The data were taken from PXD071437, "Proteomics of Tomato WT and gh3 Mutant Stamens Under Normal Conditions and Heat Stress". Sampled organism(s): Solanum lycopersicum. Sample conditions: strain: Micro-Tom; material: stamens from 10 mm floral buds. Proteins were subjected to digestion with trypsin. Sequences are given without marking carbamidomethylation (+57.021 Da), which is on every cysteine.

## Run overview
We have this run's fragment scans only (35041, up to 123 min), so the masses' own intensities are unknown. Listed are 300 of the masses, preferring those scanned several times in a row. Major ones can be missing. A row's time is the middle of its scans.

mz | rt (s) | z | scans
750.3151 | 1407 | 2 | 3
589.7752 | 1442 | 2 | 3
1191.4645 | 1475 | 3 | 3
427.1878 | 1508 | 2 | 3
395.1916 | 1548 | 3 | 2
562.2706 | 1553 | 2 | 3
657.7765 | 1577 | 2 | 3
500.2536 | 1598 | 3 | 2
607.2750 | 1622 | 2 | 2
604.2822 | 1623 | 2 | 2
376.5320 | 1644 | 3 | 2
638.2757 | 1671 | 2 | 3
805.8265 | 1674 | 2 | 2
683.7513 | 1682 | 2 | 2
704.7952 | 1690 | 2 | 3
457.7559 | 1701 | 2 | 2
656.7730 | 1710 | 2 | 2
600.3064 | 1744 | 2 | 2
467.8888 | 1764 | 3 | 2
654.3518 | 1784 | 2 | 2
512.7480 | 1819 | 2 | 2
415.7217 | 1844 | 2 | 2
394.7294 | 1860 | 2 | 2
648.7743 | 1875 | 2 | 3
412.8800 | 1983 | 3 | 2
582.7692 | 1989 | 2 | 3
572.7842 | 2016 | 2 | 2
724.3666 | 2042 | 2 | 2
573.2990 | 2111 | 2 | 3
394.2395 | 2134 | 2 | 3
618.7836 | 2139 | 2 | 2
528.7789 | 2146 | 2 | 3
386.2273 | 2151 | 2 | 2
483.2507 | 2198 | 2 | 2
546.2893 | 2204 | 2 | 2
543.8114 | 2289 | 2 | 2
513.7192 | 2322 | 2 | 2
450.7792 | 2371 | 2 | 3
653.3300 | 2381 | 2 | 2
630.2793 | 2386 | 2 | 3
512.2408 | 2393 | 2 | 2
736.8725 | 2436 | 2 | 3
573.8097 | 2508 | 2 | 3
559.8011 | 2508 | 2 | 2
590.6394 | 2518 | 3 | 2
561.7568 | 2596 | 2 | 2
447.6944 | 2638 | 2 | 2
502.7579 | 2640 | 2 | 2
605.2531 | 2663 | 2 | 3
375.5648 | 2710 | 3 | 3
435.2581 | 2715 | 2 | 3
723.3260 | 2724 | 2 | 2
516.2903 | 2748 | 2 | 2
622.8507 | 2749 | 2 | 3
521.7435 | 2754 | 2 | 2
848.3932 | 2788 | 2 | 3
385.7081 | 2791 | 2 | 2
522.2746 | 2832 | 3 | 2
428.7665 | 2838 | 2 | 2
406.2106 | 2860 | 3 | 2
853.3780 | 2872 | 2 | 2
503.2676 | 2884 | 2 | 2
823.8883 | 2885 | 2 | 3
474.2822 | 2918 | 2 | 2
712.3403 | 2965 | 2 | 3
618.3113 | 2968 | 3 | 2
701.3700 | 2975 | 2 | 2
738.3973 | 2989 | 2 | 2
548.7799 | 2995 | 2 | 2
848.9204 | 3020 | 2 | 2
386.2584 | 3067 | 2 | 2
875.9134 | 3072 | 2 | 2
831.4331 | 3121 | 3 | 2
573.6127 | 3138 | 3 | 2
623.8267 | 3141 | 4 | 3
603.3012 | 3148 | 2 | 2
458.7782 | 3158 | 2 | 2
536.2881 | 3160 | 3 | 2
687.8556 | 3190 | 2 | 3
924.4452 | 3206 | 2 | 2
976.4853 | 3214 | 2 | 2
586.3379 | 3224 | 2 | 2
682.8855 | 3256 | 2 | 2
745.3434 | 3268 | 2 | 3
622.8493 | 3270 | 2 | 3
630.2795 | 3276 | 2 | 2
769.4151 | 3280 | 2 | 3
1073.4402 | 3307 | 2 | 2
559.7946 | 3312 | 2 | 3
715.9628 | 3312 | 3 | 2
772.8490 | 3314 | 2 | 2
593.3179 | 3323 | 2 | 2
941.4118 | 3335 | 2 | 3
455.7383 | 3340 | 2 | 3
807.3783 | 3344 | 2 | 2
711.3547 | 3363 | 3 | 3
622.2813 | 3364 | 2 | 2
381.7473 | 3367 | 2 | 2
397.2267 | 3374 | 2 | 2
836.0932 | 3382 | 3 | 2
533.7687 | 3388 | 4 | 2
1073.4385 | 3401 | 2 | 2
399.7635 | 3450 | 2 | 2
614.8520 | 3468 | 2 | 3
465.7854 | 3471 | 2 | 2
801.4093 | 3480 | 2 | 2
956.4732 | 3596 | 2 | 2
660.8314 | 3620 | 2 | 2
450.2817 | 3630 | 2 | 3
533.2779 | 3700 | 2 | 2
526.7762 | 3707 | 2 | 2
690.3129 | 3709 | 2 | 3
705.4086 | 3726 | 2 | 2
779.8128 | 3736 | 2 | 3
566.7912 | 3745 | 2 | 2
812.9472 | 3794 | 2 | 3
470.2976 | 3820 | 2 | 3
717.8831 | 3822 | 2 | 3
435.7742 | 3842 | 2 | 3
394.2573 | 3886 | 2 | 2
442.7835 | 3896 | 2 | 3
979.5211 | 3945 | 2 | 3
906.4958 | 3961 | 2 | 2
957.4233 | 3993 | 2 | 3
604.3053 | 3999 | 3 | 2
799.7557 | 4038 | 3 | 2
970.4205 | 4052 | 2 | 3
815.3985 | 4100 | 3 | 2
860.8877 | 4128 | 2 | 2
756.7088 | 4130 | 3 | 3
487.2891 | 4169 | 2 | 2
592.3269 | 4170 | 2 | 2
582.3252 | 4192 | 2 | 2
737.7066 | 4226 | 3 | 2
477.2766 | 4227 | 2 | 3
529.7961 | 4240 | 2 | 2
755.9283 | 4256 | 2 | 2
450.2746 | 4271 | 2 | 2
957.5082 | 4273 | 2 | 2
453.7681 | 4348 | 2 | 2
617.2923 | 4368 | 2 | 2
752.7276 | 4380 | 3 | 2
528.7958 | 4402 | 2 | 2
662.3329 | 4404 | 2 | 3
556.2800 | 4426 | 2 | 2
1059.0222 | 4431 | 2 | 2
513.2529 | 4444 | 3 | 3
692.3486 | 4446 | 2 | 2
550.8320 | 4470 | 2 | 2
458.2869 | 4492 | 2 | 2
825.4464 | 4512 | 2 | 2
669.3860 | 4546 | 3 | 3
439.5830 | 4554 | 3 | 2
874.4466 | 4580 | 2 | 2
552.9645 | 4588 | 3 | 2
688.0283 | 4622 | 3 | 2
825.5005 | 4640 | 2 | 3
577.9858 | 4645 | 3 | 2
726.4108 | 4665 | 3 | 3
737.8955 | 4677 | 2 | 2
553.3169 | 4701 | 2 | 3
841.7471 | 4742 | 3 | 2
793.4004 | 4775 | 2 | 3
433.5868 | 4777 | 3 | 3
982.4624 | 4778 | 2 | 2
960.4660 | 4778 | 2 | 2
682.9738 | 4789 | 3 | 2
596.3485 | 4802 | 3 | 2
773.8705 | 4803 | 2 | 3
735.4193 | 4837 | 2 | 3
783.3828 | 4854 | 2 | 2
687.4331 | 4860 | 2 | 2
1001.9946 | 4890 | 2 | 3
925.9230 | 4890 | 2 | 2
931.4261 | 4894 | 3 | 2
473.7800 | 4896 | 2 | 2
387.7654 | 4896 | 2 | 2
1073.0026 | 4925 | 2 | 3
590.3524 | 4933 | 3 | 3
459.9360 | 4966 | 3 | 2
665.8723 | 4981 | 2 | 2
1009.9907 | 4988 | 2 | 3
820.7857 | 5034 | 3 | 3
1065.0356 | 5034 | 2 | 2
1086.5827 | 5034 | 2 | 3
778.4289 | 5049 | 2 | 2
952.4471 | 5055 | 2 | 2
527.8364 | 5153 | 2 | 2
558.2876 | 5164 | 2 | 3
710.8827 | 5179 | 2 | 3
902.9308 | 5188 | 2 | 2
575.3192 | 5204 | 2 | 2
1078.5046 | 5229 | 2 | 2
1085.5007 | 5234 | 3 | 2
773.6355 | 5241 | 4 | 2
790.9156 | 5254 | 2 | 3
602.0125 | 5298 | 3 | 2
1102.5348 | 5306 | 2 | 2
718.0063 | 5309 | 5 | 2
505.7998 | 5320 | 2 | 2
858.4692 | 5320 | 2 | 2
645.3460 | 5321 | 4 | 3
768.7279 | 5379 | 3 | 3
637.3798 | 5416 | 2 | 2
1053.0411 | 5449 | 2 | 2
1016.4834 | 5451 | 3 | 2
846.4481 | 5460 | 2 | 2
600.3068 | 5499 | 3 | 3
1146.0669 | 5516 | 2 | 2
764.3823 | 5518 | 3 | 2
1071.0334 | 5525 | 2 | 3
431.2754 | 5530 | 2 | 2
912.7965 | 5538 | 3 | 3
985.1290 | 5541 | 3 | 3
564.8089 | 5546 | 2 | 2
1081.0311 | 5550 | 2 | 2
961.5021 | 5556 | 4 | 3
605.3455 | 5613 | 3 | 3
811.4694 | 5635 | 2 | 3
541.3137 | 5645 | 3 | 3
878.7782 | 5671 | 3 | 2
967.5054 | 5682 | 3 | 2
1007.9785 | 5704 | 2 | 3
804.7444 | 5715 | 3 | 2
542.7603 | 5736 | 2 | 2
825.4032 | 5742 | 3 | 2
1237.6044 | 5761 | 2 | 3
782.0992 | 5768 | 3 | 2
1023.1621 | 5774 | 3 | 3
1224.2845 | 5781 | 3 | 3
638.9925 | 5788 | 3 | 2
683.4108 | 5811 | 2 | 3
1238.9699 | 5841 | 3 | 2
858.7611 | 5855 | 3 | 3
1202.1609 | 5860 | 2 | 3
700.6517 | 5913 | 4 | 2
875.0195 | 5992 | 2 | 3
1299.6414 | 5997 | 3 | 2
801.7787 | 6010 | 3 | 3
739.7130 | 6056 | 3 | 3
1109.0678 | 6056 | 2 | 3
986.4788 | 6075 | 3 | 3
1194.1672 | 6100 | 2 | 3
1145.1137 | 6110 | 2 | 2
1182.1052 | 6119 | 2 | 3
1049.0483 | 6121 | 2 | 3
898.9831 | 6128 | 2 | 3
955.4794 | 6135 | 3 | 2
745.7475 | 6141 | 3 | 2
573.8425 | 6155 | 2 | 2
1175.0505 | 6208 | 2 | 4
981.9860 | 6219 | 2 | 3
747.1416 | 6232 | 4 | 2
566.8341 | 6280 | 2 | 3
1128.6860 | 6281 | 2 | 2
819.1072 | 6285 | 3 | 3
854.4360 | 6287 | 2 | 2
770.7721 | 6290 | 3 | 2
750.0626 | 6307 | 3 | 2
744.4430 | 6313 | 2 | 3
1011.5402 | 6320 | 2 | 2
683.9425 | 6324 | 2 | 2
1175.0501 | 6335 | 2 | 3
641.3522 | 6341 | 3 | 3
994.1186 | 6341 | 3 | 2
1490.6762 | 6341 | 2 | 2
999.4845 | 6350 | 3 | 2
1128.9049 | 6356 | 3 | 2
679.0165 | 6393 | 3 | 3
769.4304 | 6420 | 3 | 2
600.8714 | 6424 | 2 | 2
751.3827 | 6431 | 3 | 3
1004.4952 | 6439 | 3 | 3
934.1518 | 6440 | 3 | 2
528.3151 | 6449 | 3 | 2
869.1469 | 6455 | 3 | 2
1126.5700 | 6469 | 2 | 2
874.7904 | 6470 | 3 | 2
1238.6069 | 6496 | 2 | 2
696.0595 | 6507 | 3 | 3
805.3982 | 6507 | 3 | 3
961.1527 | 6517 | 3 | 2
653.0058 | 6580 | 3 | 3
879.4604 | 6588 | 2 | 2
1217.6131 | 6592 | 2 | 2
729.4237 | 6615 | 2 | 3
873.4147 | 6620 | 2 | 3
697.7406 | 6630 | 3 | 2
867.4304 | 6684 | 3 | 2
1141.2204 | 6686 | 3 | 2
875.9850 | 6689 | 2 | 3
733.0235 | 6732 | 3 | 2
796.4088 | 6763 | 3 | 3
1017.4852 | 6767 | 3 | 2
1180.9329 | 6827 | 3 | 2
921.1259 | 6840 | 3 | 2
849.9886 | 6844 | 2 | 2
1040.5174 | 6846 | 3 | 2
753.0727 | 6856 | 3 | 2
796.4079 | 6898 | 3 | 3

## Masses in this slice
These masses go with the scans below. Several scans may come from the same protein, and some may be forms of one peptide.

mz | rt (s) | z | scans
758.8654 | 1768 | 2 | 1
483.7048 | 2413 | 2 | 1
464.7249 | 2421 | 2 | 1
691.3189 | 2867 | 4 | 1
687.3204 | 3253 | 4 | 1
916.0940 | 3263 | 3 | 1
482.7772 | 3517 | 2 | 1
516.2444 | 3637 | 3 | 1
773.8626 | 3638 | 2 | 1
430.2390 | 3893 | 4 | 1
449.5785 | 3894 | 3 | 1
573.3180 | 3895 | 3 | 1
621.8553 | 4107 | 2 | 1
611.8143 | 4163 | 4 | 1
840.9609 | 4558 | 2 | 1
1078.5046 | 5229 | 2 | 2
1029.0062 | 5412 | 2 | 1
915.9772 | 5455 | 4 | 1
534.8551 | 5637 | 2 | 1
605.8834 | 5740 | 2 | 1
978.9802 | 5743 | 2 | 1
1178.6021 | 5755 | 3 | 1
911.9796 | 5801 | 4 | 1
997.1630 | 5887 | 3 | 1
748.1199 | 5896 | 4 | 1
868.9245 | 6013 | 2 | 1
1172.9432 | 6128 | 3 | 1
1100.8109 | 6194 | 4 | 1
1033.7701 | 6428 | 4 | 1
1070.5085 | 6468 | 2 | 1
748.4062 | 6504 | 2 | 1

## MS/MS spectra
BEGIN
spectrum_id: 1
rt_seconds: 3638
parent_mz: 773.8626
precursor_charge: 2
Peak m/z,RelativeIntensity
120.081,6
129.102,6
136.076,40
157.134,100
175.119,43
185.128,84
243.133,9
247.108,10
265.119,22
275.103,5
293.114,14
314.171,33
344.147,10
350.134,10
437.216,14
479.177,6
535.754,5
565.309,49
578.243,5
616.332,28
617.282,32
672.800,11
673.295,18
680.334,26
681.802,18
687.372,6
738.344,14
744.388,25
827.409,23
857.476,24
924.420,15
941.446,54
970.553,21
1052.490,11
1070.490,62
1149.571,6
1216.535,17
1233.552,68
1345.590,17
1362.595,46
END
Peptide call: ALEYENFDKFDR
How sure: 0.99
Other contenders: -
From: phosphoglycerate mutase (2,3-diphosphoglycerate-independent) (LOC101248497, A0A3Q7H9K1)
Fragment ions: imm F = 120.081, imm Y = 136.076, a2 = 157.134, y1 = 175.119, b2 = 185.128, int LE = 243.133, int EY-CO = 265.119, int EY-H2O = 275.103, int EY = 293.114, b3 = 314.171, y3 = 437.216, y8 2+ = 535.754, y4 = 565.309, y9 2+ = 617.282, y10-H2O 2+ = 672.800, y10-NH3 2+ = 673.295, y5 = 680.334, y10 2+ = 681.802, y11 2+ = 738.344, y6 = 827.409, y7-NH3 = 924.420, y7 = 941.446, y8 = 1070.490, y9-NH3 = 1216.535, y9 = 1233.552, y10 = 1362.595
Probably mixed in: YADEVIIGAPGEVSK [z=2] - b3 = 350.134, b4 = 479.177, b5 = 578.243, y6 = 616.332, y7 = 687.372, y8 = 744.388, y9 = 857.476, y10 = 970.553

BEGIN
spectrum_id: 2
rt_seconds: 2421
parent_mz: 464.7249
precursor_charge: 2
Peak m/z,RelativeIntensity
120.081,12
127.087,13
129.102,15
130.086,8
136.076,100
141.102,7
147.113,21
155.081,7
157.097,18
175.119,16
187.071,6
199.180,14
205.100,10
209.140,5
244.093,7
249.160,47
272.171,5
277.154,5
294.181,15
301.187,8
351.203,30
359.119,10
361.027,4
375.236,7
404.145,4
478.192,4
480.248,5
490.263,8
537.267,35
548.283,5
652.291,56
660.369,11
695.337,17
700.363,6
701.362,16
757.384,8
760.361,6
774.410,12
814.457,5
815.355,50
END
Peptide call: IYDGEGFK
How sure: 0.99
Other contenders: -
From: phosphoglycerate mutase (2,3-diphosphoglycerate-independent) (LOC101248497, A0A3Q7H9K1)
Fragment ions: imm F = 120.081, y1-H2O = 129.102, y1-NH3 = 130.086, imm Y = 136.076, y1 = 147.113, int GE = 187.071, int GEG = 244.093, a2 = 249.160, b2 = 277.154, y2 = 294.181, y3 = 351.203, int DGEG = 359.119, y4 = 480.248, y5 = 537.267, y6 = 652.291, y7 = 815.355

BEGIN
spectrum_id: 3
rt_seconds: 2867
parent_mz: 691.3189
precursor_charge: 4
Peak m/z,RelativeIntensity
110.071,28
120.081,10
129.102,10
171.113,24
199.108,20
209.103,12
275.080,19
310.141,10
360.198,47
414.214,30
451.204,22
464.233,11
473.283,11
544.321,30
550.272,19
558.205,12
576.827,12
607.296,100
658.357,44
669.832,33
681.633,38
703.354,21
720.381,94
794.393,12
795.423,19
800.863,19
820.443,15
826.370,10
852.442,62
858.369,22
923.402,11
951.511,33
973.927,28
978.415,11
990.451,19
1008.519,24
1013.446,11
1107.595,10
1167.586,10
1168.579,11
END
Peptide call: AHGNAVGLPTEDDM[Oxidation]GNSEVGHNALGAGR
How sure: 0.99
Other contenders: -
From: phosphoglycerate mutase (2,3-diphosphoglycerate-independent) (LOC101248497, A0A3Q7H9K1)
Fragment ions: imm H = 110.071, int AV = 171.113, int PT = 199.108, b2 = 209.103, y4 = 360.198, b5 = 451.204, y5 = 473.283, y6 = 544.321, b6 = 550.272, int PTEDD = 558.205, b7 = 607.296, y7 = 658.357, y14 2+ = 669.832, y20 3+ = 681.633, b8-NH3 = 703.354, b8 = 720.381, y8 = 795.423, y16 2+ = 800.863, y17-CH4SO 2+ = 826.370, y9 = 852.442, y17 2+ = 858.369, y10 = 951.511, y12 = 1167.586

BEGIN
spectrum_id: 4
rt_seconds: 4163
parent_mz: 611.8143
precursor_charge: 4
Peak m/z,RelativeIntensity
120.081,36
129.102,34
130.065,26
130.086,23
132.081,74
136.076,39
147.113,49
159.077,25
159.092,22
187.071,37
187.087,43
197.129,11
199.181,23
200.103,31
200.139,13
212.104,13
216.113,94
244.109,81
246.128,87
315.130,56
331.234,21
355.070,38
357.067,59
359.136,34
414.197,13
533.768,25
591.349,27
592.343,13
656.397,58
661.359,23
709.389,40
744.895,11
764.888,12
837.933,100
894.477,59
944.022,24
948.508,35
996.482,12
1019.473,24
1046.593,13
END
Peptide call: GWDAQVLGEAPHHFKDPVEAIK
How sure: 0.99
Other contenders: -
From: phosphoglycerate mutase (2,3-diphosphoglycerate-independent) (LOC101248497, A0A3Q7H9K1)
Fragment ions: imm F = 120.081, y1-H2O = 129.102, y1-NH3 = 130.086, y1 = 147.113, int DA-CO = 159.077, imm W = 159.092, int DA = 187.071, int PV = 197.129, int AQ = 200.103, a2 = 216.113, b2 = 244.109, int DAQ = 315.130, y3 = 331.234, b3 = 359.136, int DAQV = 414.197, y6 = 656.397, y12 2+ = 709.389, y13 2+ = 744.895, y15 2+ = 837.933, y16 2+ = 894.477, y17 2+ = 944.022, y9 = 1046.593

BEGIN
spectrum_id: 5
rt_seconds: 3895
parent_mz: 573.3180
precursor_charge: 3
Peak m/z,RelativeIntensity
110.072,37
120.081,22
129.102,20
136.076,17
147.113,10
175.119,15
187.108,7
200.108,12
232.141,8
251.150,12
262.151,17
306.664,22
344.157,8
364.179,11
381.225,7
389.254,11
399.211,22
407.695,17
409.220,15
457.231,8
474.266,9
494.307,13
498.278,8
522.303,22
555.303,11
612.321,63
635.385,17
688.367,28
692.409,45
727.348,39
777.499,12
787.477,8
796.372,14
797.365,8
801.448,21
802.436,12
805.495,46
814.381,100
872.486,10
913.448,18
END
Peptide call: GTLHLIGLVSDGGVHSR
How sure: 0.99
Other contenders: -
From: phosphoglycerate mutase (2,3-diphosphoglycerate-independent) (LOC101248497, A0A3Q7H9K1)
Fragment ions: imm H = 110.072, y1 = 175.119, int VS = 187.108, y3 2+ = 200.108, int LH = 251.150, y2 = 262.151, y6 2+ = 306.664, y7 2+ = 364.179, a4 = 381.225, y3 = 399.211, y8 2+ = 407.695, b4 = 409.220, y9 2+ = 457.231, a5 = 494.307, y4 = 498.278, b5 = 522.303, y5 = 555.303, y6 = 612.321, b6 = 635.385, b7 = 692.409, y7 = 727.348, a8 = 777.499, b8-H2O = 787.477, y8-H2O = 796.372, b8 = 805.495, y8 = 814.381, y9 = 913.448

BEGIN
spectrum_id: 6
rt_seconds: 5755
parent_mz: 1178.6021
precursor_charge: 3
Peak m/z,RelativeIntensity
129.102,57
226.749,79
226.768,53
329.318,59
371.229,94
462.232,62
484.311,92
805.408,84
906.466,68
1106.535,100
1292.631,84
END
Peptide call: TVAVIVLDGWGEAKPNEYNAISVAETPVM[Oxidation]DSLK as its M+1 isotope
How sure: 0.55
Other contenders: -
From: phosphoglycerate mutase (2,3-diphosphoglycerate-independent) (LOC101248497, A0A3Q7H9K1), if the peptide is right
Fragment ions: y1-H2O = 129.102, b4 = 371.229, int YNAI = 462.232, b5 = 484.311, y7 = 805.408, y8 = 906.466, y10 = 1106.535, y12 = 1292.631

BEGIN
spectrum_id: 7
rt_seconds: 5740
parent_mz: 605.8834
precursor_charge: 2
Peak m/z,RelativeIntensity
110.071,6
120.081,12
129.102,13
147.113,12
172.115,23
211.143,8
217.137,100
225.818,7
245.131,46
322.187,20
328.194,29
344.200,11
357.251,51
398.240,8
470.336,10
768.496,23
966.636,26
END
Peptide call: MIVVANLLPLK
How sure: 0.99
Other contenders: -
From: alpha,alpha-trehalose-phosphate synthase (UDP-forming) (A0A3Q7IC96)
Fragment ions: y1-H2O = 129.102, y1 = 147.113, int LP = 211.143, a2 = 217.137, b2 = 245.131, b3 = 344.200, y3 = 357.251, int VANL = 398.240, y4 = 470.336, y7 = 768.496, y9 = 966.636

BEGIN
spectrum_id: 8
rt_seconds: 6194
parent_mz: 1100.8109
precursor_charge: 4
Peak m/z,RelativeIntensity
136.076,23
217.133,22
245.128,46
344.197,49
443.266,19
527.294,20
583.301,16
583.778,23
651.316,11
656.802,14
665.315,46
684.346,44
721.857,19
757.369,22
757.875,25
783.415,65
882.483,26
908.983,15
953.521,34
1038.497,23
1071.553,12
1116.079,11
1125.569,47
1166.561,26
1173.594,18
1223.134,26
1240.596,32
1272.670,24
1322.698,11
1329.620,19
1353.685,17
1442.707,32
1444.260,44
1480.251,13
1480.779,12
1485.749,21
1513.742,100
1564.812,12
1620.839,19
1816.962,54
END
Peptide call: LRQEPNANDQYLAPFVVVDDNGKPVGPILDGDAVVTFNFR
How sure: 0.99
Other contenders: -
From: phosphoglycerate mutase (2,3-diphosphoglycerate-independent) (LOC101248497, A0A3Q7H9K1)
Fragment ions: imm Y = 136.076, int PF-CO = 217.133, int PF = 245.128, int PFV = 344.197, int PFVV = 443.266, b4 = 527.294, y4 = 583.301, b10 2+ = 583.778, b11-NH3 2+ = 656.802, b11 2+ = 665.315, y5 = 684.346, b12 2+ = 721.857, b13 2+ = 757.369, b13 2+ isotope = 757.875, y6 = 783.415, y7 = 882.483, y17 2+ = 908.983, y8 = 953.521, b9 = 1038.497, y21 2+ = 1116.079, y10 = 1125.569, b10 = 1166.561, y22 2+ = 1173.594, y23 2+ = 1223.134, y11 = 1240.596, y24 2+ = 1272.670, b11 = 1329.620, y12 = 1353.685, b12 = 1442.707, y27 2+ = 1444.260, a13 = 1485.749, b13 = 1513.742, y15 = 1620.839, y17 = 1816.962

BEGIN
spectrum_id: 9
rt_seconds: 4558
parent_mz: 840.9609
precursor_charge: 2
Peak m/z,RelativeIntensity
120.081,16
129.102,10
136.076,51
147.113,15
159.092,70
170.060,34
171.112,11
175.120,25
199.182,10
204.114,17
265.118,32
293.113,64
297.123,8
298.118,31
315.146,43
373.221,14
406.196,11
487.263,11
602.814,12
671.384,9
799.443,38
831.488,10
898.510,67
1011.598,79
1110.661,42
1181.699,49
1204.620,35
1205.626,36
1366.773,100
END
Peptide call: WQGQAVLVQIANPTR
How sure: 0.99
Other contenders: -
From: alpha,alpha-trehalose-phosphate synthase (UDP-forming) (A0A3Q7IC96)
Fragment ions: imm W = 159.092, int AV = 171.112, y1 = 175.120, b2-NH3 = 298.118, b2 = 315.146, y3 = 373.221, y4 = 487.263, y6 = 671.384, y7 = 799.443, y8 = 898.510, y9 = 1011.598, y10 = 1110.661, y11 = 1181.699, y13 = 1366.773

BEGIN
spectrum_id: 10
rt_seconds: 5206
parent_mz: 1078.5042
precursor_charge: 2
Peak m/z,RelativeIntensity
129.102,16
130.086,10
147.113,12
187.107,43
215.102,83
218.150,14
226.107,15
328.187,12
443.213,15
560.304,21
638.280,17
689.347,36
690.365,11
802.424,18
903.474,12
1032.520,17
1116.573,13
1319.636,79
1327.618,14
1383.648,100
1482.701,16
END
Peptide call: DVLDGSSVGFM[Oxidation]ETLENDLAK
How sure: 0.99
Other contenders: -
From: phosphoglycerate mutase (2,3-diphosphoglycerate-independent) (LOC101248497, A0A3Q7H9K1)
Fragment ions: y1-H2O = 129.102, y1-NH3 = 130.086, y1 = 147.113, a2 = 187.107, b2 = 215.102, y2 = 218.150, b3 = 328.187, b4 = 443.213, y5 = 560.304, y6 = 689.347, y7 = 802.424, y8 = 903.474, y9 = 1032.520, y12 = 1383.648, y13 = 1482.701

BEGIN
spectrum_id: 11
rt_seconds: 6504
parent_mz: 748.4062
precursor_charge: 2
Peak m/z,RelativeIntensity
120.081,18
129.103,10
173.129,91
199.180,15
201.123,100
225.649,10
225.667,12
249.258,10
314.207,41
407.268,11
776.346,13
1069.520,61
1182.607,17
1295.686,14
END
Peptide call: TVLLGFDDLDIFK
How sure: 0.90
Other contenders: -
From: alpha,alpha-trehalose-phosphate synthase (UDP-forming) (A0A3Q7IC96)
Fragment ions: imm F = 120.081, y1-H2O = 129.103, a2 = 173.129, b2 = 201.123, b3 = 314.207, y3 = 407.268, y9 = 1069.520, y10 = 1182.607, y11 = 1295.686

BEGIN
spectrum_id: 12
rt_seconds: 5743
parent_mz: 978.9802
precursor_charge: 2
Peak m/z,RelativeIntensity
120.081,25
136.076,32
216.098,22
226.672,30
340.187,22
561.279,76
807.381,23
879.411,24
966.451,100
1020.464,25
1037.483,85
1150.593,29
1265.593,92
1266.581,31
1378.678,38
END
Peptide call: SYTNLLDLASGNFPTMGR
How sure: 0.90
Other contenders: -
From: alpha,alpha-trehalose-phosphate synthase (UDP-forming) (A0A3Q7IC96)
Fragment ions: imm F = 120.081, imm Y = 136.076, int TN = 216.098, y5 = 561.279, b7 = 807.381, y8 = 879.411, y9 = 966.451, y10-NH3 = 1020.464, y10 = 1037.483, y12 = 1265.593, y13 = 1378.678

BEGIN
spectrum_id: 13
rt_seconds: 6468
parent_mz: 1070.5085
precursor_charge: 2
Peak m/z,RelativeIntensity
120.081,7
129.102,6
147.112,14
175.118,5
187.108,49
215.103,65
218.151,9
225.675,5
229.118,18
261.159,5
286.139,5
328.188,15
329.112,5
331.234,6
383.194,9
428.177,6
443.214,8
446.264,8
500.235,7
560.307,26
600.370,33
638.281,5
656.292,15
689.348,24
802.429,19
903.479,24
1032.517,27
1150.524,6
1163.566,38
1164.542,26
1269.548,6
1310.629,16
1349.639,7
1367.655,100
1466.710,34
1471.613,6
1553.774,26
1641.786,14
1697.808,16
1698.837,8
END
Relative to scan 10, this peptide measures about 15.99 Da lighter. Recurring here: scan 10's b4, y1, y2, y5, y6, y7, y8 and y9. Shifted by that mass: scan 10's y12 to 1367.655, y13 to 1466.710.
Peptide call: DVLDGSSVGFMETLENDLAK
How sure: 0.99
Other contenders: -
From: phosphoglycerate mutase (2,3-diphosphoglycerate-independent) (LOC101248497, A0A3Q7H9K1)
Fragment ions: imm F = 120.081, y1-H2O = 129.102, y1 = 147.112, a2 = 187.108, b2 = 215.103, y2 = 218.151, int LD = 229.118, int LDG = 286.139, b3 = 328.188, y3 = 331.234, b4 = 443.214, y4 = 446.264, b5 = 500.235, y5 = 560.307, b7-H2O = 656.292, y6 = 689.348, y7 = 802.429, y8 = 903.479, y9 = 1032.517, y10 = 1163.566, y11 = 1310.629, y12-H2O = 1349.639, y12 = 1367.655, y13 = 1466.710, y14 = 1553.774, y16 = 1697.808

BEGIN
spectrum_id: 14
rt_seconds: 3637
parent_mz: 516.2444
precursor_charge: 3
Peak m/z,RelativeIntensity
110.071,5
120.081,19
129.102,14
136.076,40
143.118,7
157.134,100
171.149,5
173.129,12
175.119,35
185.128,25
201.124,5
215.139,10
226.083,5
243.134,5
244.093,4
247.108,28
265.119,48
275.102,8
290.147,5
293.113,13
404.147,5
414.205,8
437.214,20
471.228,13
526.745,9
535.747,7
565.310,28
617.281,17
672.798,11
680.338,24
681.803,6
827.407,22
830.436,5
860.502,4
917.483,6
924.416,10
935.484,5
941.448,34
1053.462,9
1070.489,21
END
The same neutral mass as scan 1, at another charge and at about the same time. Shared peaks include scan 1's y4, y5, y6, y7, y8, y8 2+, y9 2+ and y10 2+.
Peptide call: ALEYENFDKFDR
How sure: 0.99
Other contenders: -
From: phosphoglycerate mutase (2,3-diphosphoglycerate-independent) (LOC101248497, A0A3Q7H9K1)
Fragment ions: imm F = 120.081, imm Y = 136.076, a2 = 157.134, y1 = 175.119, b2 = 185.128, int LE-CO = 215.139, int EN-H2O = 226.083, int LE = 243.134, int EN = 244.093, int EY-CO = 265.119, int EY-H2O = 275.102, y2 = 290.147, int EY = 293.113, y6 2+ = 414.205, y3 = 437.214, y7 2+ = 471.228, y8-H2O 2+ = 526.745, y8 2+ = 535.747, y4 = 565.310, y9 2+ = 617.281, y10-H2O 2+ = 672.798, y5 = 680.338, y10 2+ = 681.803, y6 = 827.407, y7-NH3 = 924.416, y7 = 941.448, y8-NH3 = 1053.462, y8 = 1070.489

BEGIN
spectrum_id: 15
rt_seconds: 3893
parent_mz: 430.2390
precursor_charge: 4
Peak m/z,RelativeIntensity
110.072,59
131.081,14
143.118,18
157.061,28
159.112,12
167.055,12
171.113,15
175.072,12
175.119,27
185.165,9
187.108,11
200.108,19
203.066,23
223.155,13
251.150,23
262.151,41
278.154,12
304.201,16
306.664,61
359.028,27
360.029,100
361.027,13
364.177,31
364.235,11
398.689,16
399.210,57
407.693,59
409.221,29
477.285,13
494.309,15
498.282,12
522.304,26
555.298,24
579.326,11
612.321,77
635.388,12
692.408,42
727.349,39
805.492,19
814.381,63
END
The same neutral mass as scan 5, at another charge and at about the same time. Recurring here: scan 5's y4, y5, y6, y6 2+, y7, y7 2+, y8 and y8 2+.
Peptide call: GTLHLIGLVSDGGVHSR
How sure: 0.99
Other contenders: -
From: phosphoglycerate mutase (2,3-diphosphoglycerate-independent) (LOC101248497, A0A3Q7H9K1)
Fragment ions: imm H = 110.072, a2 = 131.081, int IG-CO = 143.118, int VS-CO = 159.112, int IG = 171.113, int SD-CO = 175.072, y1 = 175.119, int VS = 187.108, y3 2+ = 200.108, int SD = 203.066, int LH-CO = 223.155, int LH = 251.150, y2 = 262.151, y5 2+ = 278.154, y6 2+ = 306.664, y7 2+ = 364.177, int LHL = 364.235, y8-H2O 2+ = 398.689, y3 = 399.210, y8 2+ = 407.693, b4 = 409.221, a5 = 494.309, y4 = 498.282, b5 = 522.304, y5 = 555.298, y6 = 612.321, b6 = 635.388, b7 = 692.408, y7 = 727.349, b8 = 805.492, y8 = 814.381

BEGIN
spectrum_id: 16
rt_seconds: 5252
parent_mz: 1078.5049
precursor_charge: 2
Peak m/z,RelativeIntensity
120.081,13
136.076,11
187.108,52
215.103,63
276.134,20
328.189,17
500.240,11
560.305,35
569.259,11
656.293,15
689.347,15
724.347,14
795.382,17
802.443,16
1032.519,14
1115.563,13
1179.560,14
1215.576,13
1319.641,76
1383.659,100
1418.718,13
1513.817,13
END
Same precursor as scan 10. Recurring here: that scan's b2, b3, y5, y6, y7, y9 and y12.
Peptide call: DVLDGSSVGFM[Oxidation]ETLENDLAK
How sure: 0.90
Other contenders: -
From: phosphoglycerate mutase (2,3-diphosphoglycerate-independent) (LOC101248497, A0A3Q7H9K1)
Fragment ions: imm F = 120.081, a2 = 187.108, b2 = 215.103, b3 = 328.189, b5 = 500.240, y5 = 560.305, b6-H2O = 569.259, b7-H2O = 656.293, y6 = 689.347, y7 = 802.443, y9 = 1032.519, y10-CH4SO = 1115.563, y10 = 1179.560, y12 = 1383.659, y13-CH4SO = 1418.718

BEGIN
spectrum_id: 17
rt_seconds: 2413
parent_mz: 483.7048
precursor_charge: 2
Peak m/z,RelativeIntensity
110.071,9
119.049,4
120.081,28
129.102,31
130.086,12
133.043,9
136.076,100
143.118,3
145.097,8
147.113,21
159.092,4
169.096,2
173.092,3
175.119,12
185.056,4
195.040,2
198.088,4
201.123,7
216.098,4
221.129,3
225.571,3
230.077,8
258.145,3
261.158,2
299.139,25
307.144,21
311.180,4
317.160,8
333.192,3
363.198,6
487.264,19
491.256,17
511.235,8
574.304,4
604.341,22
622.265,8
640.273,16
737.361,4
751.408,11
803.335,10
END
Peptide call: YYEGFCK
How sure: 0.99
Other contenders: -
From: alpha,alpha-trehalose-phosphate synthase (UDP-forming) (A0A3Q7IC96)
Fragment ions: imm F = 120.081, y1-H2O = 129.102, y1-NH3 = 130.086, imm C(cam) = 133.043, imm Y = 136.076, y1 = 147.113, a2 = 299.139, y2 = 307.144, y4 = 511.235, y5-H2O = 622.265, y5 = 640.273, y6 = 803.335

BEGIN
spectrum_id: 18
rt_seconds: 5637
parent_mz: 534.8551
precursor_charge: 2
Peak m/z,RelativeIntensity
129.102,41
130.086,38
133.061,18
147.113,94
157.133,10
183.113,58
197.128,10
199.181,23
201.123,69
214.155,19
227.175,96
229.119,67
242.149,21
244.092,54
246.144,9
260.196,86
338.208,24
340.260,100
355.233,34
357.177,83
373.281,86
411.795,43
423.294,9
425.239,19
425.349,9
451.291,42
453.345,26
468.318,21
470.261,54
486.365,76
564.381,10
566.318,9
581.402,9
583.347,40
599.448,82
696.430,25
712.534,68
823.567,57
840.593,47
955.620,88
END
Peptide call: LDQLLLLLK
How sure: 0.99
Other contenders: -
From: phosphoglycerate mutase (2,3-diphosphoglycerate-independent) (LOC101248497, A0A3Q7H9K1)
Fragment ions: y1-H2O = 129.102, y1-NH3 = 130.086, y1 = 147.113, int LL-CO = 199.181, a2 = 201.123, int QL-CO = 214.155, int LL = 227.175, b2 = 229.119, int QL = 242.149, int DQ = 244.092, y2 = 260.196, int LLL = 340.260, int QLL = 355.233, b3 = 357.177, y3 = 373.281, int LLLL = 453.345, int QLLL = 468.318, b4 = 470.261, y4 = 486.365, b5-NH3 = 566.318, b5 = 583.347, y5 = 599.448, b6 = 696.430, y6 = 712.534, y7-NH3 = 823.567, y7 = 840.593, y8 = 955.620

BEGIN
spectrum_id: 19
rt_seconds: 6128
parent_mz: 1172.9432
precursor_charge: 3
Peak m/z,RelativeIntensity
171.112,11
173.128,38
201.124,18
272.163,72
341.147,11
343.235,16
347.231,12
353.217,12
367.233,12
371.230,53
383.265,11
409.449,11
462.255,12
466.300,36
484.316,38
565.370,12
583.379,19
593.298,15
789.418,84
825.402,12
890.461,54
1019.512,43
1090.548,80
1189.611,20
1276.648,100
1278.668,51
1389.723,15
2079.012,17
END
Peptide call: TVAVIVLDGWGEAKPNEYNAISVAETPVMDSLK
How sure: 0.90
Other contenders: -
From: phosphoglycerate mutase (2,3-diphosphoglycerate-independent) (LOC101248497, A0A3Q7H9K1)
Fragment ions: int VA = 171.112, a2 = 173.128, b2 = 201.124, b3 = 272.163, int PNE = 341.147, a4 = 343.235, y3 = 347.231, b4-H2O = 353.217, b4 = 371.230, int VAVI = 383.265, y4 = 462.255, b5-H2O = 466.300, b5 = 484.316, b6-H2O = 565.370, b6 = 583.379, y5 = 593.298, y7 = 789.418, y8 = 890.461, y9 = 1019.512, y10 = 1090.548, y11 = 1189.611, y12 = 1276.648, y13 = 1389.723

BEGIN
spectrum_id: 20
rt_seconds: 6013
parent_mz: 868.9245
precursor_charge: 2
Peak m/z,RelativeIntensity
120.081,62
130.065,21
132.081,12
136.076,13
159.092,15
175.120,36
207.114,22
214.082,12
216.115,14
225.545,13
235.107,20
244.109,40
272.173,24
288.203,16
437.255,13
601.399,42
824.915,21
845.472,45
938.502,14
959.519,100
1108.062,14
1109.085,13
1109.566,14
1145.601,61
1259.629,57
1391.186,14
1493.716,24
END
Peptide call: GWSFNWNEDSLLLR
How sure: 0.99
Other contenders: -
From: alpha,alpha-trehalose-phosphate synthase (UDP-forming) (A0A3Q7IC96)
Fragment ions: imm F = 120.081, imm W = 159.092, y1 = 175.120, int SF-CO = 207.114, a2 = 216.115, int SF = 235.107, b2 = 244.109, y2 = 288.203, y5 = 601.399, y7 = 845.472, y8 = 959.519, y9 = 1145.601, y10 = 1259.629, y12 = 1493.716

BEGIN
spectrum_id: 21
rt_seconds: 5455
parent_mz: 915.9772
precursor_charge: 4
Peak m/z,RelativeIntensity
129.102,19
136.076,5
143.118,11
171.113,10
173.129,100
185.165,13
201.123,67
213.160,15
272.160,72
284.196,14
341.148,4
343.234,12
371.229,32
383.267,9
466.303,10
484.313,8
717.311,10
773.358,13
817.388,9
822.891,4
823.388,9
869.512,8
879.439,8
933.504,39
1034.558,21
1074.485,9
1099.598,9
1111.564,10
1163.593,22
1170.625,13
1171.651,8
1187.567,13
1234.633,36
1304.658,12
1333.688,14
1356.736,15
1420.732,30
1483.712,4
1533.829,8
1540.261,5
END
Compared with scan 19, this peptide measures about 144.07 Da heavier. The peaks in common include that scan's b2, b3, b4 and b5. Moved by the same mass: scan 19's y7 to 933.504 (y8 here), y9 to 1163.593 (y10 here), y10 to 1234.633 (y11 here), y11 to 1333.688 (y12 here), y12 to 1420.732 (y13 here).
Peptide call: TVAVIVLDGWGEAKPNEYNAISVAETPVM[Oxidation]DSLKK
How sure: 0.90
Other contenders: -
From: phosphoglycerate mutase (2,3-diphosphoglycerate-independent) (LOC101248497, A0A3Q7H9K1)
Fragment ions: y1-H2O = 129.102, imm Y = 136.076, int VA-CO = 143.118, int VA = 171.113, a2 = 173.129, int VI-CO = 185.165, b2 = 201.123, int VI = 213.160, b3 = 272.160, int AVI = 284.196, int PNE = 341.148, a4 = 343.234, b4 = 371.229, int VAVI = 383.267, b5-H2O = 466.303, b5 = 484.313, y8-CH4SO = 869.512, y8 = 933.504, y9 = 1034.558, y10-CH4SO = 1099.598, y20 2+ = 1111.564, y10 = 1163.593, y11 = 1234.633, y12 = 1333.688, y13-CH4SO = 1356.736, y13 = 1420.732, y14 = 1533.829

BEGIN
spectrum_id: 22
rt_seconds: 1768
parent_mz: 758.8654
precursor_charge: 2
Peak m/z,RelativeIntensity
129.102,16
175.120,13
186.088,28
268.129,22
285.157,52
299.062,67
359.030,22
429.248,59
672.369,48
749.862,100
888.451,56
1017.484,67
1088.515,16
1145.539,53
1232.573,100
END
Peptide call: QGVSGAETDSGVGGPAK
How sure: 0.99
Other contenders: -
From: a variant or close relative of alpha,alpha-trehalose-phosphate synthase (UDP-forming) (A0A3Q7IC96)
Fragment ions: y1-H2O = 129.102, b2 = 186.088, b3-NH3 = 268.129, b3 = 285.157, y5 = 429.248, y8 = 672.369, p-H2O 2+ = 749.862, y10 = 888.451, y11 = 1017.484, y12 = 1088.515, y13 = 1145.539, y14 = 1232.573

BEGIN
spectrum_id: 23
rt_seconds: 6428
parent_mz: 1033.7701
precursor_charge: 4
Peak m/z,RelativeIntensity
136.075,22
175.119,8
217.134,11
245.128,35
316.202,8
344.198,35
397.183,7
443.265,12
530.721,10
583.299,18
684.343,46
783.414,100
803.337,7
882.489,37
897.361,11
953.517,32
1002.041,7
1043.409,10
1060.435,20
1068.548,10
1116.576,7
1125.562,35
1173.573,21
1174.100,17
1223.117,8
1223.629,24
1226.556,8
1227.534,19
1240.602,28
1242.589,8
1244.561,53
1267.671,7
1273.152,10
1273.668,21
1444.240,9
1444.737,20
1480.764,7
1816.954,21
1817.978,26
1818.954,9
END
Peptide call: QEPNANDQYLAPFVVVDDNGKPVGPILDGDAVVTFNFR as its M+1 isotope
How sure: 0.55
Other contenders: QEPNANDQYLAPFVVVDDN[Deamidated]GKPVGPILDGDAVVTFNFR, probability 0.35
From: phosphoglycerate mutase (2,3-diphosphoglycerate-independent) (LOC101248497, A0A3Q7H9K1)
Fragment ions (first sequence): imm Y = 136.075, y1 = 175.119, int PF-CO = 217.134, int PF = 245.128, int PFV = 344.198, int PNAN = 397.183, int PFVV = 443.265, y4 = 583.299, y5 = 684.343, y6 = 783.414, y7 = 882.489, b8 = 897.361, y8 = 953.517, b9-NH3 = 1043.409, b9 = 1060.435, y9 = 1068.548, y10 = 1125.562, y22 2+ = 1173.573, y23 2+ = 1223.117, y23 2+ isotope = 1223.629, b11-H2O = 1226.556, b11-NH3 = 1227.534, y11 = 1240.602, b11 = 1244.561, y27 2+ = 1444.240, y27 2+ isotope = 1444.737, y17 = 1816.954

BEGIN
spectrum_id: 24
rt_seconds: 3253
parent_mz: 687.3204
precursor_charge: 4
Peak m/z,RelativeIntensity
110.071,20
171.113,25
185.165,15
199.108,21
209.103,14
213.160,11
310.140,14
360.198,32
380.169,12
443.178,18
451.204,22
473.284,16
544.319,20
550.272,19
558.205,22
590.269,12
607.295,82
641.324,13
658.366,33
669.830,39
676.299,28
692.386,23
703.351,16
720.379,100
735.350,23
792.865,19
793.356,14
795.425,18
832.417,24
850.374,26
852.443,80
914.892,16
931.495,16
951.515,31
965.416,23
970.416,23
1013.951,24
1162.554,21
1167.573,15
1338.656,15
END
Compared with scan 3, the neutral mass is about 15.99 Da lighter. Recurring here: that scan's y5, y6, y7, y8, y9, y10, y12 and y14 2+. Shifted by that mass, divided by the ion's charge: that scan's y16 2+ to 792.865, y17 2+ to 850.374, y20 3+ to 676.299.
Peptide call: AHGNAVGLPTEDDMGNSEVGHNALGAGR
How sure: 0.99
Other contenders: -
From: phosphoglycerate mutase (2,3-diphosphoglycerate-independent) (LOC101248497, A0A3Q7H9K1)
Fragment ions: imm H = 110.071, int AV = 171.113, int PT = 199.108, b2 = 209.103, y4 = 360.198, b4 = 380.169, int PTED = 443.178, b5 = 451.204, y5 = 473.284, y6 = 544.319, b6 = 550.272, int PTEDD = 558.205, b7-NH3 = 590.269, b7 = 607.295, y13 2+ = 641.324, y7 = 658.366, y14 2+ = 669.830, y20 3+ = 676.299, a8 = 692.386, b8-NH3 = 703.351, b8 = 720.379, y15 2+ = 735.350, y16 2+ = 792.865, y8 = 795.425, y17 2+ = 850.374, y9 = 852.443, y18 2+ = 914.892, y10 = 951.515, y19 2+ = 965.416, y20 2+ = 1013.951, b12 = 1162.554, y12 = 1167.573, y14 = 1338.656

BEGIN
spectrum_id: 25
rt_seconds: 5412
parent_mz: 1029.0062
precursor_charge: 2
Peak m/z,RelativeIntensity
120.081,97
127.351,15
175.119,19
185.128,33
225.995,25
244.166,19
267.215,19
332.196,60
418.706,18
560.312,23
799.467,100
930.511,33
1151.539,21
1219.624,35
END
Peptide call: AIFLDYDGTMMPQNSIIK
How sure: 0.90
Other contenders: -
From: alpha,alpha-trehalose-phosphate synthase (UDP-forming) (A0A3Q7IC96)
Fragment ions: imm F = 120.081, b2 = 185.128, b3 = 332.196, b5 = 560.312, y7 = 799.467, y8 = 930.511, y11 = 1219.624

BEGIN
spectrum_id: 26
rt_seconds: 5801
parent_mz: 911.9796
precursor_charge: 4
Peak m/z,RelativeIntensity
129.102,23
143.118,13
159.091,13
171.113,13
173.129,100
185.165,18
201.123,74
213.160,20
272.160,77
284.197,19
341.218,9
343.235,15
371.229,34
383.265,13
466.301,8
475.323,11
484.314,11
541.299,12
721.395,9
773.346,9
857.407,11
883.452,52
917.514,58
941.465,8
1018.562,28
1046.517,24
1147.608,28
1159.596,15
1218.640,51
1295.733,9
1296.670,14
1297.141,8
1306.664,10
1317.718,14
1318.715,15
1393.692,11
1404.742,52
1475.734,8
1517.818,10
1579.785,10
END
Compared with scan 21, this peptide measures about 15.99 Da lighter. Recurring here: that scan's b2, b3, b4 and b5. Shifted by that mass: scan 21's y8 to 917.514, y9 to 1018.562, y10 to 1147.608, y11 to 1218.640, y12 to 1317.718.
Peptide call: TVAVIVLDGWGEAKPNEYNAISVAETPVMDSLKK
How sure: 0.90
Other contenders: -
From: phosphoglycerate mutase (2,3-diphosphoglycerate-independent) (LOC101248497, A0A3Q7H9K1)
Fragment ions: y1-H2O = 129.102, int VA-CO = 143.118, imm W = 159.091, int VA = 171.113, a2 = 173.129, int VI-CO = 185.165, b2 = 201.123, int VI = 213.160, b3 = 272.160, int AVI = 284.197, a4 = 343.235, b4 = 371.229, int VAVI = 383.265, b5-H2O = 466.301, y4 = 475.323, b5 = 484.314, y6 = 721.395, y8 = 917.514, y9 = 1018.562, y19-NH3 2+ = 1046.517, y10 = 1147.608, y11 = 1218.640, y12 = 1317.718, y12 isotope = 1318.715, y13 = 1404.742, y14 = 1517.818

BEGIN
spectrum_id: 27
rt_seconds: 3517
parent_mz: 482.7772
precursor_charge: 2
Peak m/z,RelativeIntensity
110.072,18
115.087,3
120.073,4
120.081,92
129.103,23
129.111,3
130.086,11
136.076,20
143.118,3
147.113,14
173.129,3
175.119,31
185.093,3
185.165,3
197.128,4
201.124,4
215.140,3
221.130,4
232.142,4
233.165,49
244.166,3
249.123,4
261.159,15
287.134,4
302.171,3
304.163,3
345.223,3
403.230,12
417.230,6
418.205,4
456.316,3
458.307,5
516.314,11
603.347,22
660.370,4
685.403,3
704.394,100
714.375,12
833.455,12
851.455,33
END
Peptide call: IFTSLVER
How sure: 0.99
Other contenders: -
From: alpha,alpha-trehalose-phosphate synthase (UDP-forming) (A0A3Q7IC96)
Fragment ions: imm F = 120.081, int SL-CO = 173.129, y1 = 175.119, int SL = 201.124, int FT-CO = 221.130, a2 = 233.165, int FT = 249.123, b2 = 261.159, y2-NH3 = 287.134, int TSL = 302.171, y2 = 304.163, y3 = 403.230, y7-H2O 2+ = 417.230, y4 = 516.314, y5 = 603.347, y6 = 704.394, y7-H2O = 833.455, y7 = 851.455

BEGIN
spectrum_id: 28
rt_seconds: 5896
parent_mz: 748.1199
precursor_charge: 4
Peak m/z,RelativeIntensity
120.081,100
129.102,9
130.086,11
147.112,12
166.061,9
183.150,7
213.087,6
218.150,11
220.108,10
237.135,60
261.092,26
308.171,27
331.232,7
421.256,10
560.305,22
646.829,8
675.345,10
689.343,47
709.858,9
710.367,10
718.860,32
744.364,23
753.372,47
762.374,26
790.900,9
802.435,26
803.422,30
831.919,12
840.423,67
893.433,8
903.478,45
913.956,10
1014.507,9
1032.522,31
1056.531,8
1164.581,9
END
Against scan 13, this peptide measures about 849.45 Da heavier. Shared peaks include that scan's y1, y2, y3, y5, y6, y7, y8 and y9.
Peptide call: VHALTDGRDVLDGSSVGFMETLENDLAK
How sure: 0.99
Other contenders: -
From: phosphoglycerate mutase (2,3-diphosphoglycerate-independent) (LOC101248497, A0A3Q7H9K1)
Fragment ions: imm F = 120.081, y1-H2O = 129.102, y1-NH3 = 130.086, y1 = 147.112, y2 = 218.150, b2 = 237.135, int ME = 261.092, b3 = 308.171, y3 = 331.232, b4 = 421.256, y5 = 560.305, b12 2+ = 646.829, b13 2+ = 675.345, y6 = 689.343, b14-H2O 2+ = 709.858, b14 2+ = 718.860, b15-H2O 2+ = 753.372, b15 2+ = 762.374, y7 = 802.435, b17-NH3 2+ = 831.919, b17 2+ = 840.423, y8 = 903.478, b18 2+ = 913.956, y9-H2O = 1014.507, y9 = 1032.522

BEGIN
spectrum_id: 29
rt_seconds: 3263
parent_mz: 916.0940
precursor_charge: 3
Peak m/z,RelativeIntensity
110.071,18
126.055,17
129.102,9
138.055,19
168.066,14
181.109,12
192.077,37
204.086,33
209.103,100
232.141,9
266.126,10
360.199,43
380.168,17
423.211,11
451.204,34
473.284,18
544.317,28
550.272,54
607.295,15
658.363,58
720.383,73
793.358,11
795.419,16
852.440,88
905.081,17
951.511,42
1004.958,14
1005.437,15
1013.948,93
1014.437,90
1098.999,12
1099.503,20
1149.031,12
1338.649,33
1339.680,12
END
Same neutral mass as scan 24, at another charge and at about the same time. Recurring here: scan 24's y5, y6, y7, y8, y9, y10, y14 and y20 2+.
Peptide call: AHGNAVGLPTEDDMGNSEVGHNALGAGR
How sure: 0.99
Other contenders: -
From: phosphoglycerate mutase (2,3-diphosphoglycerate-independent) (LOC101248497, A0A3Q7H9K1)
Fragment ions: imm H = 110.071, a2 = 181.109, b2 = 209.103, y2 = 232.141, b3 = 266.126, y4 = 360.199, b4 = 380.168, a5 = 423.211, b5 = 451.204, y5 = 473.284, y6 = 544.317, b6 = 550.272, b7 = 607.295, y7 = 658.363, b8 = 720.383, y8 = 795.419, y9 = 852.440, y10 = 951.511, y20-NH3 2+ = 1005.437, y20 2+ = 1013.948, y22 2+ = 1098.999, y22 2+ isotope = 1099.503, y14 = 1338.649

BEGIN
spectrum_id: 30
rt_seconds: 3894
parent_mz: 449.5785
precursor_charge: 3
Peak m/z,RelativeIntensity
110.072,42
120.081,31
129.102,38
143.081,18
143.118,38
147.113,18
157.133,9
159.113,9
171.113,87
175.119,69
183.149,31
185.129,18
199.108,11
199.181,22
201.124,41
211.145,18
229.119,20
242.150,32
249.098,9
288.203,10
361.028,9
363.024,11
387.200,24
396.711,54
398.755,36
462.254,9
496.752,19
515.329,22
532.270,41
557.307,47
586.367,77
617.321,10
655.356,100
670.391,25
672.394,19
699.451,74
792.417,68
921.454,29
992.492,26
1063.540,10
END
Peptide call: LGLAAEHGYFLR
How sure: 0.80
Other contenders: LGIAAEHGYFIR, probability 0.10; LGIAAEHGYFLR, probability 0.10
From: alpha,alpha-trehalose-phosphate synthase (UDP-forming) (A0A3Q7IC96)
Fragment ions (first sequence): imm H = 110.072, imm F = 120.081, int AA = 143.081, a2 = 143.118, int LA-CO = 157.133, b2 = 171.113, y1 = 175.119, int LA = 185.129, int GLA = 242.150, y2 = 288.203, y6 2+ = 396.711, y8 2+ = 496.752, y9 2+ = 532.270, y11 2+ = 617.321, y5 = 655.356, y6 = 792.417, y7 = 921.454, y8 = 992.492, y9 = 1063.540

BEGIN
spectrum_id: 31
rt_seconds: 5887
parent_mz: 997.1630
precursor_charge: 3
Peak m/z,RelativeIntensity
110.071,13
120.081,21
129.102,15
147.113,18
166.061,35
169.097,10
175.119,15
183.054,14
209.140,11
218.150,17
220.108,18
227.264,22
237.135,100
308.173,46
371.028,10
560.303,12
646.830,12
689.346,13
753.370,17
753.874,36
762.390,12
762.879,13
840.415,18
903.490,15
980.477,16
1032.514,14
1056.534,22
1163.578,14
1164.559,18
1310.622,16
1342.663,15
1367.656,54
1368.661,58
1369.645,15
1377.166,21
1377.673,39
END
The same neutral mass as scan 28, in a different charge state and at about the same time. The peaks in common include that scan's b15 2+, b17 2+, y1, y2, y5, y6, y8 and y9.
Peptide call: VHALTDGRDVLDGSSVGFMETLENDLAK
How sure: 0.90
Other contenders: -
From: phosphoglycerate mutase (2,3-diphosphoglycerate-independent) (LOC101248497, A0A3Q7H9K1)
Fragment ions: imm H = 110.071, imm F = 120.081, y1-H2O = 129.102, y1 = 147.113, a2 = 209.140, y2 = 218.150, b2 = 237.135, b3 = 308.173, y5 = 560.303, b12 2+ = 646.830, y6 = 689.346, b15-H2O 2+ = 753.370, b15-NH3 2+ = 753.874, b15 2+ = 762.390, b17 2+ = 840.415, y8 = 903.490, y9 = 1032.514, y10 = 1163.578, y11 = 1310.622, y12 = 1367.656, y26-NH3 2+ = 1368.661, y26 2+ = 1377.166, b26-H2O 2+ = 1377.673

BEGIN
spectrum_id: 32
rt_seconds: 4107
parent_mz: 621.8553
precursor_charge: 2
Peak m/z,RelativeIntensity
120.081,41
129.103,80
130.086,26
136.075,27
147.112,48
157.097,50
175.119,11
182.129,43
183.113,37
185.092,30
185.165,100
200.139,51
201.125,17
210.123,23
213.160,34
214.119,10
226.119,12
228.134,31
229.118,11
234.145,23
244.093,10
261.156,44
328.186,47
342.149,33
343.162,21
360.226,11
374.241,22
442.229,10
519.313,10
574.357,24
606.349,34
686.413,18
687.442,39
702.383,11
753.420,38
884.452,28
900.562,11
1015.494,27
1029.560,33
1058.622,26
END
Peptide call: SPSANVISILNK
How sure: 0.99
Other contenders: -
From: a variant or close relative of alpha,alpha-trehalose-phosphate synthase (UDP-forming) (A0A3Q7IC96)
Fragment ions: y1-H2O = 129.103, y1-NH3 = 130.086, y1 = 147.112, a2 = 157.097, b2 = 185.092, y2 = 261.156, b4 = 343.162, y3 = 374.241, y5 = 574.357, y6 = 687.442, y8 = 900.562, y10 = 1058.622
Probably mixed in: QVMMFSATLSK [z=2] - b2 = 228.134, y2 = 234.145, y5 = 519.313, y6 = 606.349, y7 = 753.420, y8 = 884.452, y9 = 1015.494

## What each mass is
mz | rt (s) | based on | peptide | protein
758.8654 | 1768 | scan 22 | QGVSGAETDSGVGGPAK | a variant or close relative of alpha,alpha-trehalose-phosphate synthase (UDP-forming) (A0A3Q7IC96)
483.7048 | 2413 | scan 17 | YYEGFCK | alpha,alpha-trehalose-phosphate synthase (UDP-forming) (A0A3Q7IC96)
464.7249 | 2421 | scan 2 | IYDGEGFK | phosphoglycerate mutase (2,3-diphosphoglycerate-independent) (A0A3Q7H9K1)
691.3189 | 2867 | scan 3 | AHGNAVGLPTEDDM[Oxidation]GNSEVGHNALGAGR | phosphoglycerate mutase (2,3-diphosphoglycerate-independent) (A0A3Q7H9K1)
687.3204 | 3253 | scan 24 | AHGNAVGLPTEDDMGNSEVGHNALGAGR | phosphoglycerate mutase (2,3-diphosphoglycerate-independent) (A0A3Q7H9K1)
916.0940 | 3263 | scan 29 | AHGNAVGLPTEDDMGNSEVGHNALGAGR | phosphoglycerate mutase (2,3-diphosphoglycerate-independent) (A0A3Q7H9K1)
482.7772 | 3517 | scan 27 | IFTSLVER | alpha,alpha-trehalose-phosphate synthase (UDP-forming) (A0A3Q7IC96)
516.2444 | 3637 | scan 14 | ALEYENFDKFDR | phosphoglycerate mutase (2,3-diphosphoglycerate-independent) (A0A3Q7H9K1)
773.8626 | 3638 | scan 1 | ALEYENFDKFDR | phosphoglycerate mutase (2,3-diphosphoglycerate-independent) (A0A3Q7H9K1)
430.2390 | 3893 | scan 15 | GTLHLIGLVSDGGVHSR | phosphoglycerate mutase (2,3-diphosphoglycerate-independent) (A0A3Q7H9K1)
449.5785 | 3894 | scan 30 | LGLAAEHGYFLR (I or L uncertain) | alpha,alpha-trehalose-phosphate synthase (UDP-forming) (A0A3Q7IC96)
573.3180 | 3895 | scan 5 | GTLHLIGLVSDGGVHSR | phosphoglycerate mutase (2,3-diphosphoglycerate-independent) (A0A3Q7H9K1)
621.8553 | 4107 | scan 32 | SPSANVISILNK | a variant or close relative of alpha,alpha-trehalose-phosphate synthase (UDP-forming) (A0A3Q7IC96)
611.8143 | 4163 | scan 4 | GWDAQVLGEAPHHFKDPVEAIK | phosphoglycerate mutase (2,3-diphosphoglycerate-independent) (A0A3Q7H9K1)
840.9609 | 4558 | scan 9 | WQGQAVLVQIANPTR | alpha,alpha-trehalose-phosphate synthase (UDP-forming) (A0A3Q7IC96)
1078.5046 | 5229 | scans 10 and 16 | DVLDGSSVGFM[Oxidation]ETLENDLAK | phosphoglycerate mutase (2,3-diphosphoglycerate-independent) (A0A3Q7H9K1)
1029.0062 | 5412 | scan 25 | AIFLDYDGTMMPQNSIIK | alpha,alpha-trehalose-phosphate synthase (UDP-forming) (A0A3Q7IC96)
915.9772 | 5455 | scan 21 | TVAVIVLDGWGEAKPNEYNAISVAETPVM[Oxidation]DSLKK | phosphoglycerate mutase (2,3-diphosphoglycerate-independent) (A0A3Q7H9K1)
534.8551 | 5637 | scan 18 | LDQLLLLLK | phosphoglycerate mutase (2,3-diphosphoglycerate-independent) (A0A3Q7H9K1)
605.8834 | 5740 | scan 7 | MIVVANLLPLK | alpha,alpha-trehalose-phosphate synthase (UDP-forming) (A0A3Q7IC96)
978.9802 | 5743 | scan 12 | SYTNLLDLASGNFPTMGR | alpha,alpha-trehalose-phosphate synthase (UDP-forming) (A0A3Q7IC96)
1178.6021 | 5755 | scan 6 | TVAVIVLDGWGEAKPNEYNAISVAETPVM[Oxidation]DSLK as its M+1 isotope (uncertain) | phosphoglycerate mutase (2,3-diphosphoglycerate-independent) (A0A3Q7H9K1), if the peptide is right
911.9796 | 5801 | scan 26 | TVAVIVLDGWGEAKPNEYNAISVAETPVMDSLKK | phosphoglycerate mutase (2,3-diphosphoglycerate-independent) (A0A3Q7H9K1)
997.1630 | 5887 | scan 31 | VHALTDGRDVLDGSSVGFMETLENDLAK | phosphoglycerate mutase (2,3-diphosphoglycerate-independent) (A0A3Q7H9K1)
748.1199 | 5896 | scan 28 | VHALTDGRDVLDGSSVGFMETLENDLAK | phosphoglycerate mutase (2,3-diphosphoglycerate-independent) (A0A3Q7H9K1)
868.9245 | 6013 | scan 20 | GWSFNWNEDSLLLR | alpha,alpha-trehalose-phosphate synthase (UDP-forming) (A0A3Q7IC96)
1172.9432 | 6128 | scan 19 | TVAVIVLDGWGEAKPNEYNAISVAETPVMDSLK | phosphoglycerate mutase (2,3-diphosphoglycerate-independent) (A0A3Q7H9K1)
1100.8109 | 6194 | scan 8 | LRQEPNANDQYLAPFVVVDDNGKPVGPILDGDAVVTFNFR | phosphoglycerate mutase (2,3-diphosphoglycerate-independent) (A0A3Q7H9K1)
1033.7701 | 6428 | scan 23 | QEPNANDQYLAPFVVVDDNGKPVGPILDGDAVVTFNFR as its M+1 isotope (uncertain) | phosphoglycerate mutase (2,3-diphosphoglycerate-independent) (A0A3Q7H9K1)
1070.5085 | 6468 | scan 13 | DVLDGSSVGFMETLENDLAK | phosphoglycerate mutase (2,3-diphosphoglycerate-independent) (A0A3Q7H9K1)
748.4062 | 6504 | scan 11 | TVLLGFDDLDIFK | alpha,alpha-trehalose-phosphate synthase (UDP-forming) (A0A3Q7IC96)

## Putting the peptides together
- Scans 1, 2, 3, 4, 5, 8, 10, 13, 14, 15, 16, 18, 19, 21, 23, 24, 26, 28, 29 and 31: 12 peptides of phosphoglycerate mutase (2,3-diphosphoglycerate-independent) (LOC101248497, A0A3Q7H9K1). These scans cover residues 21-54, 65-92, 110-117, 126-151, 163-190, 224-245, 247-286 and 296-307 of its 559 residues. Scan 6 may belong here too.
- Scans 7, 9, 11, 12, 17, 20, 22, 25, 27, 30 and 32: 11 peptides of alpha,alpha-trehalose-phosphate synthase (UDP-forming) (A0A3Q7IC96) or of its close relatives.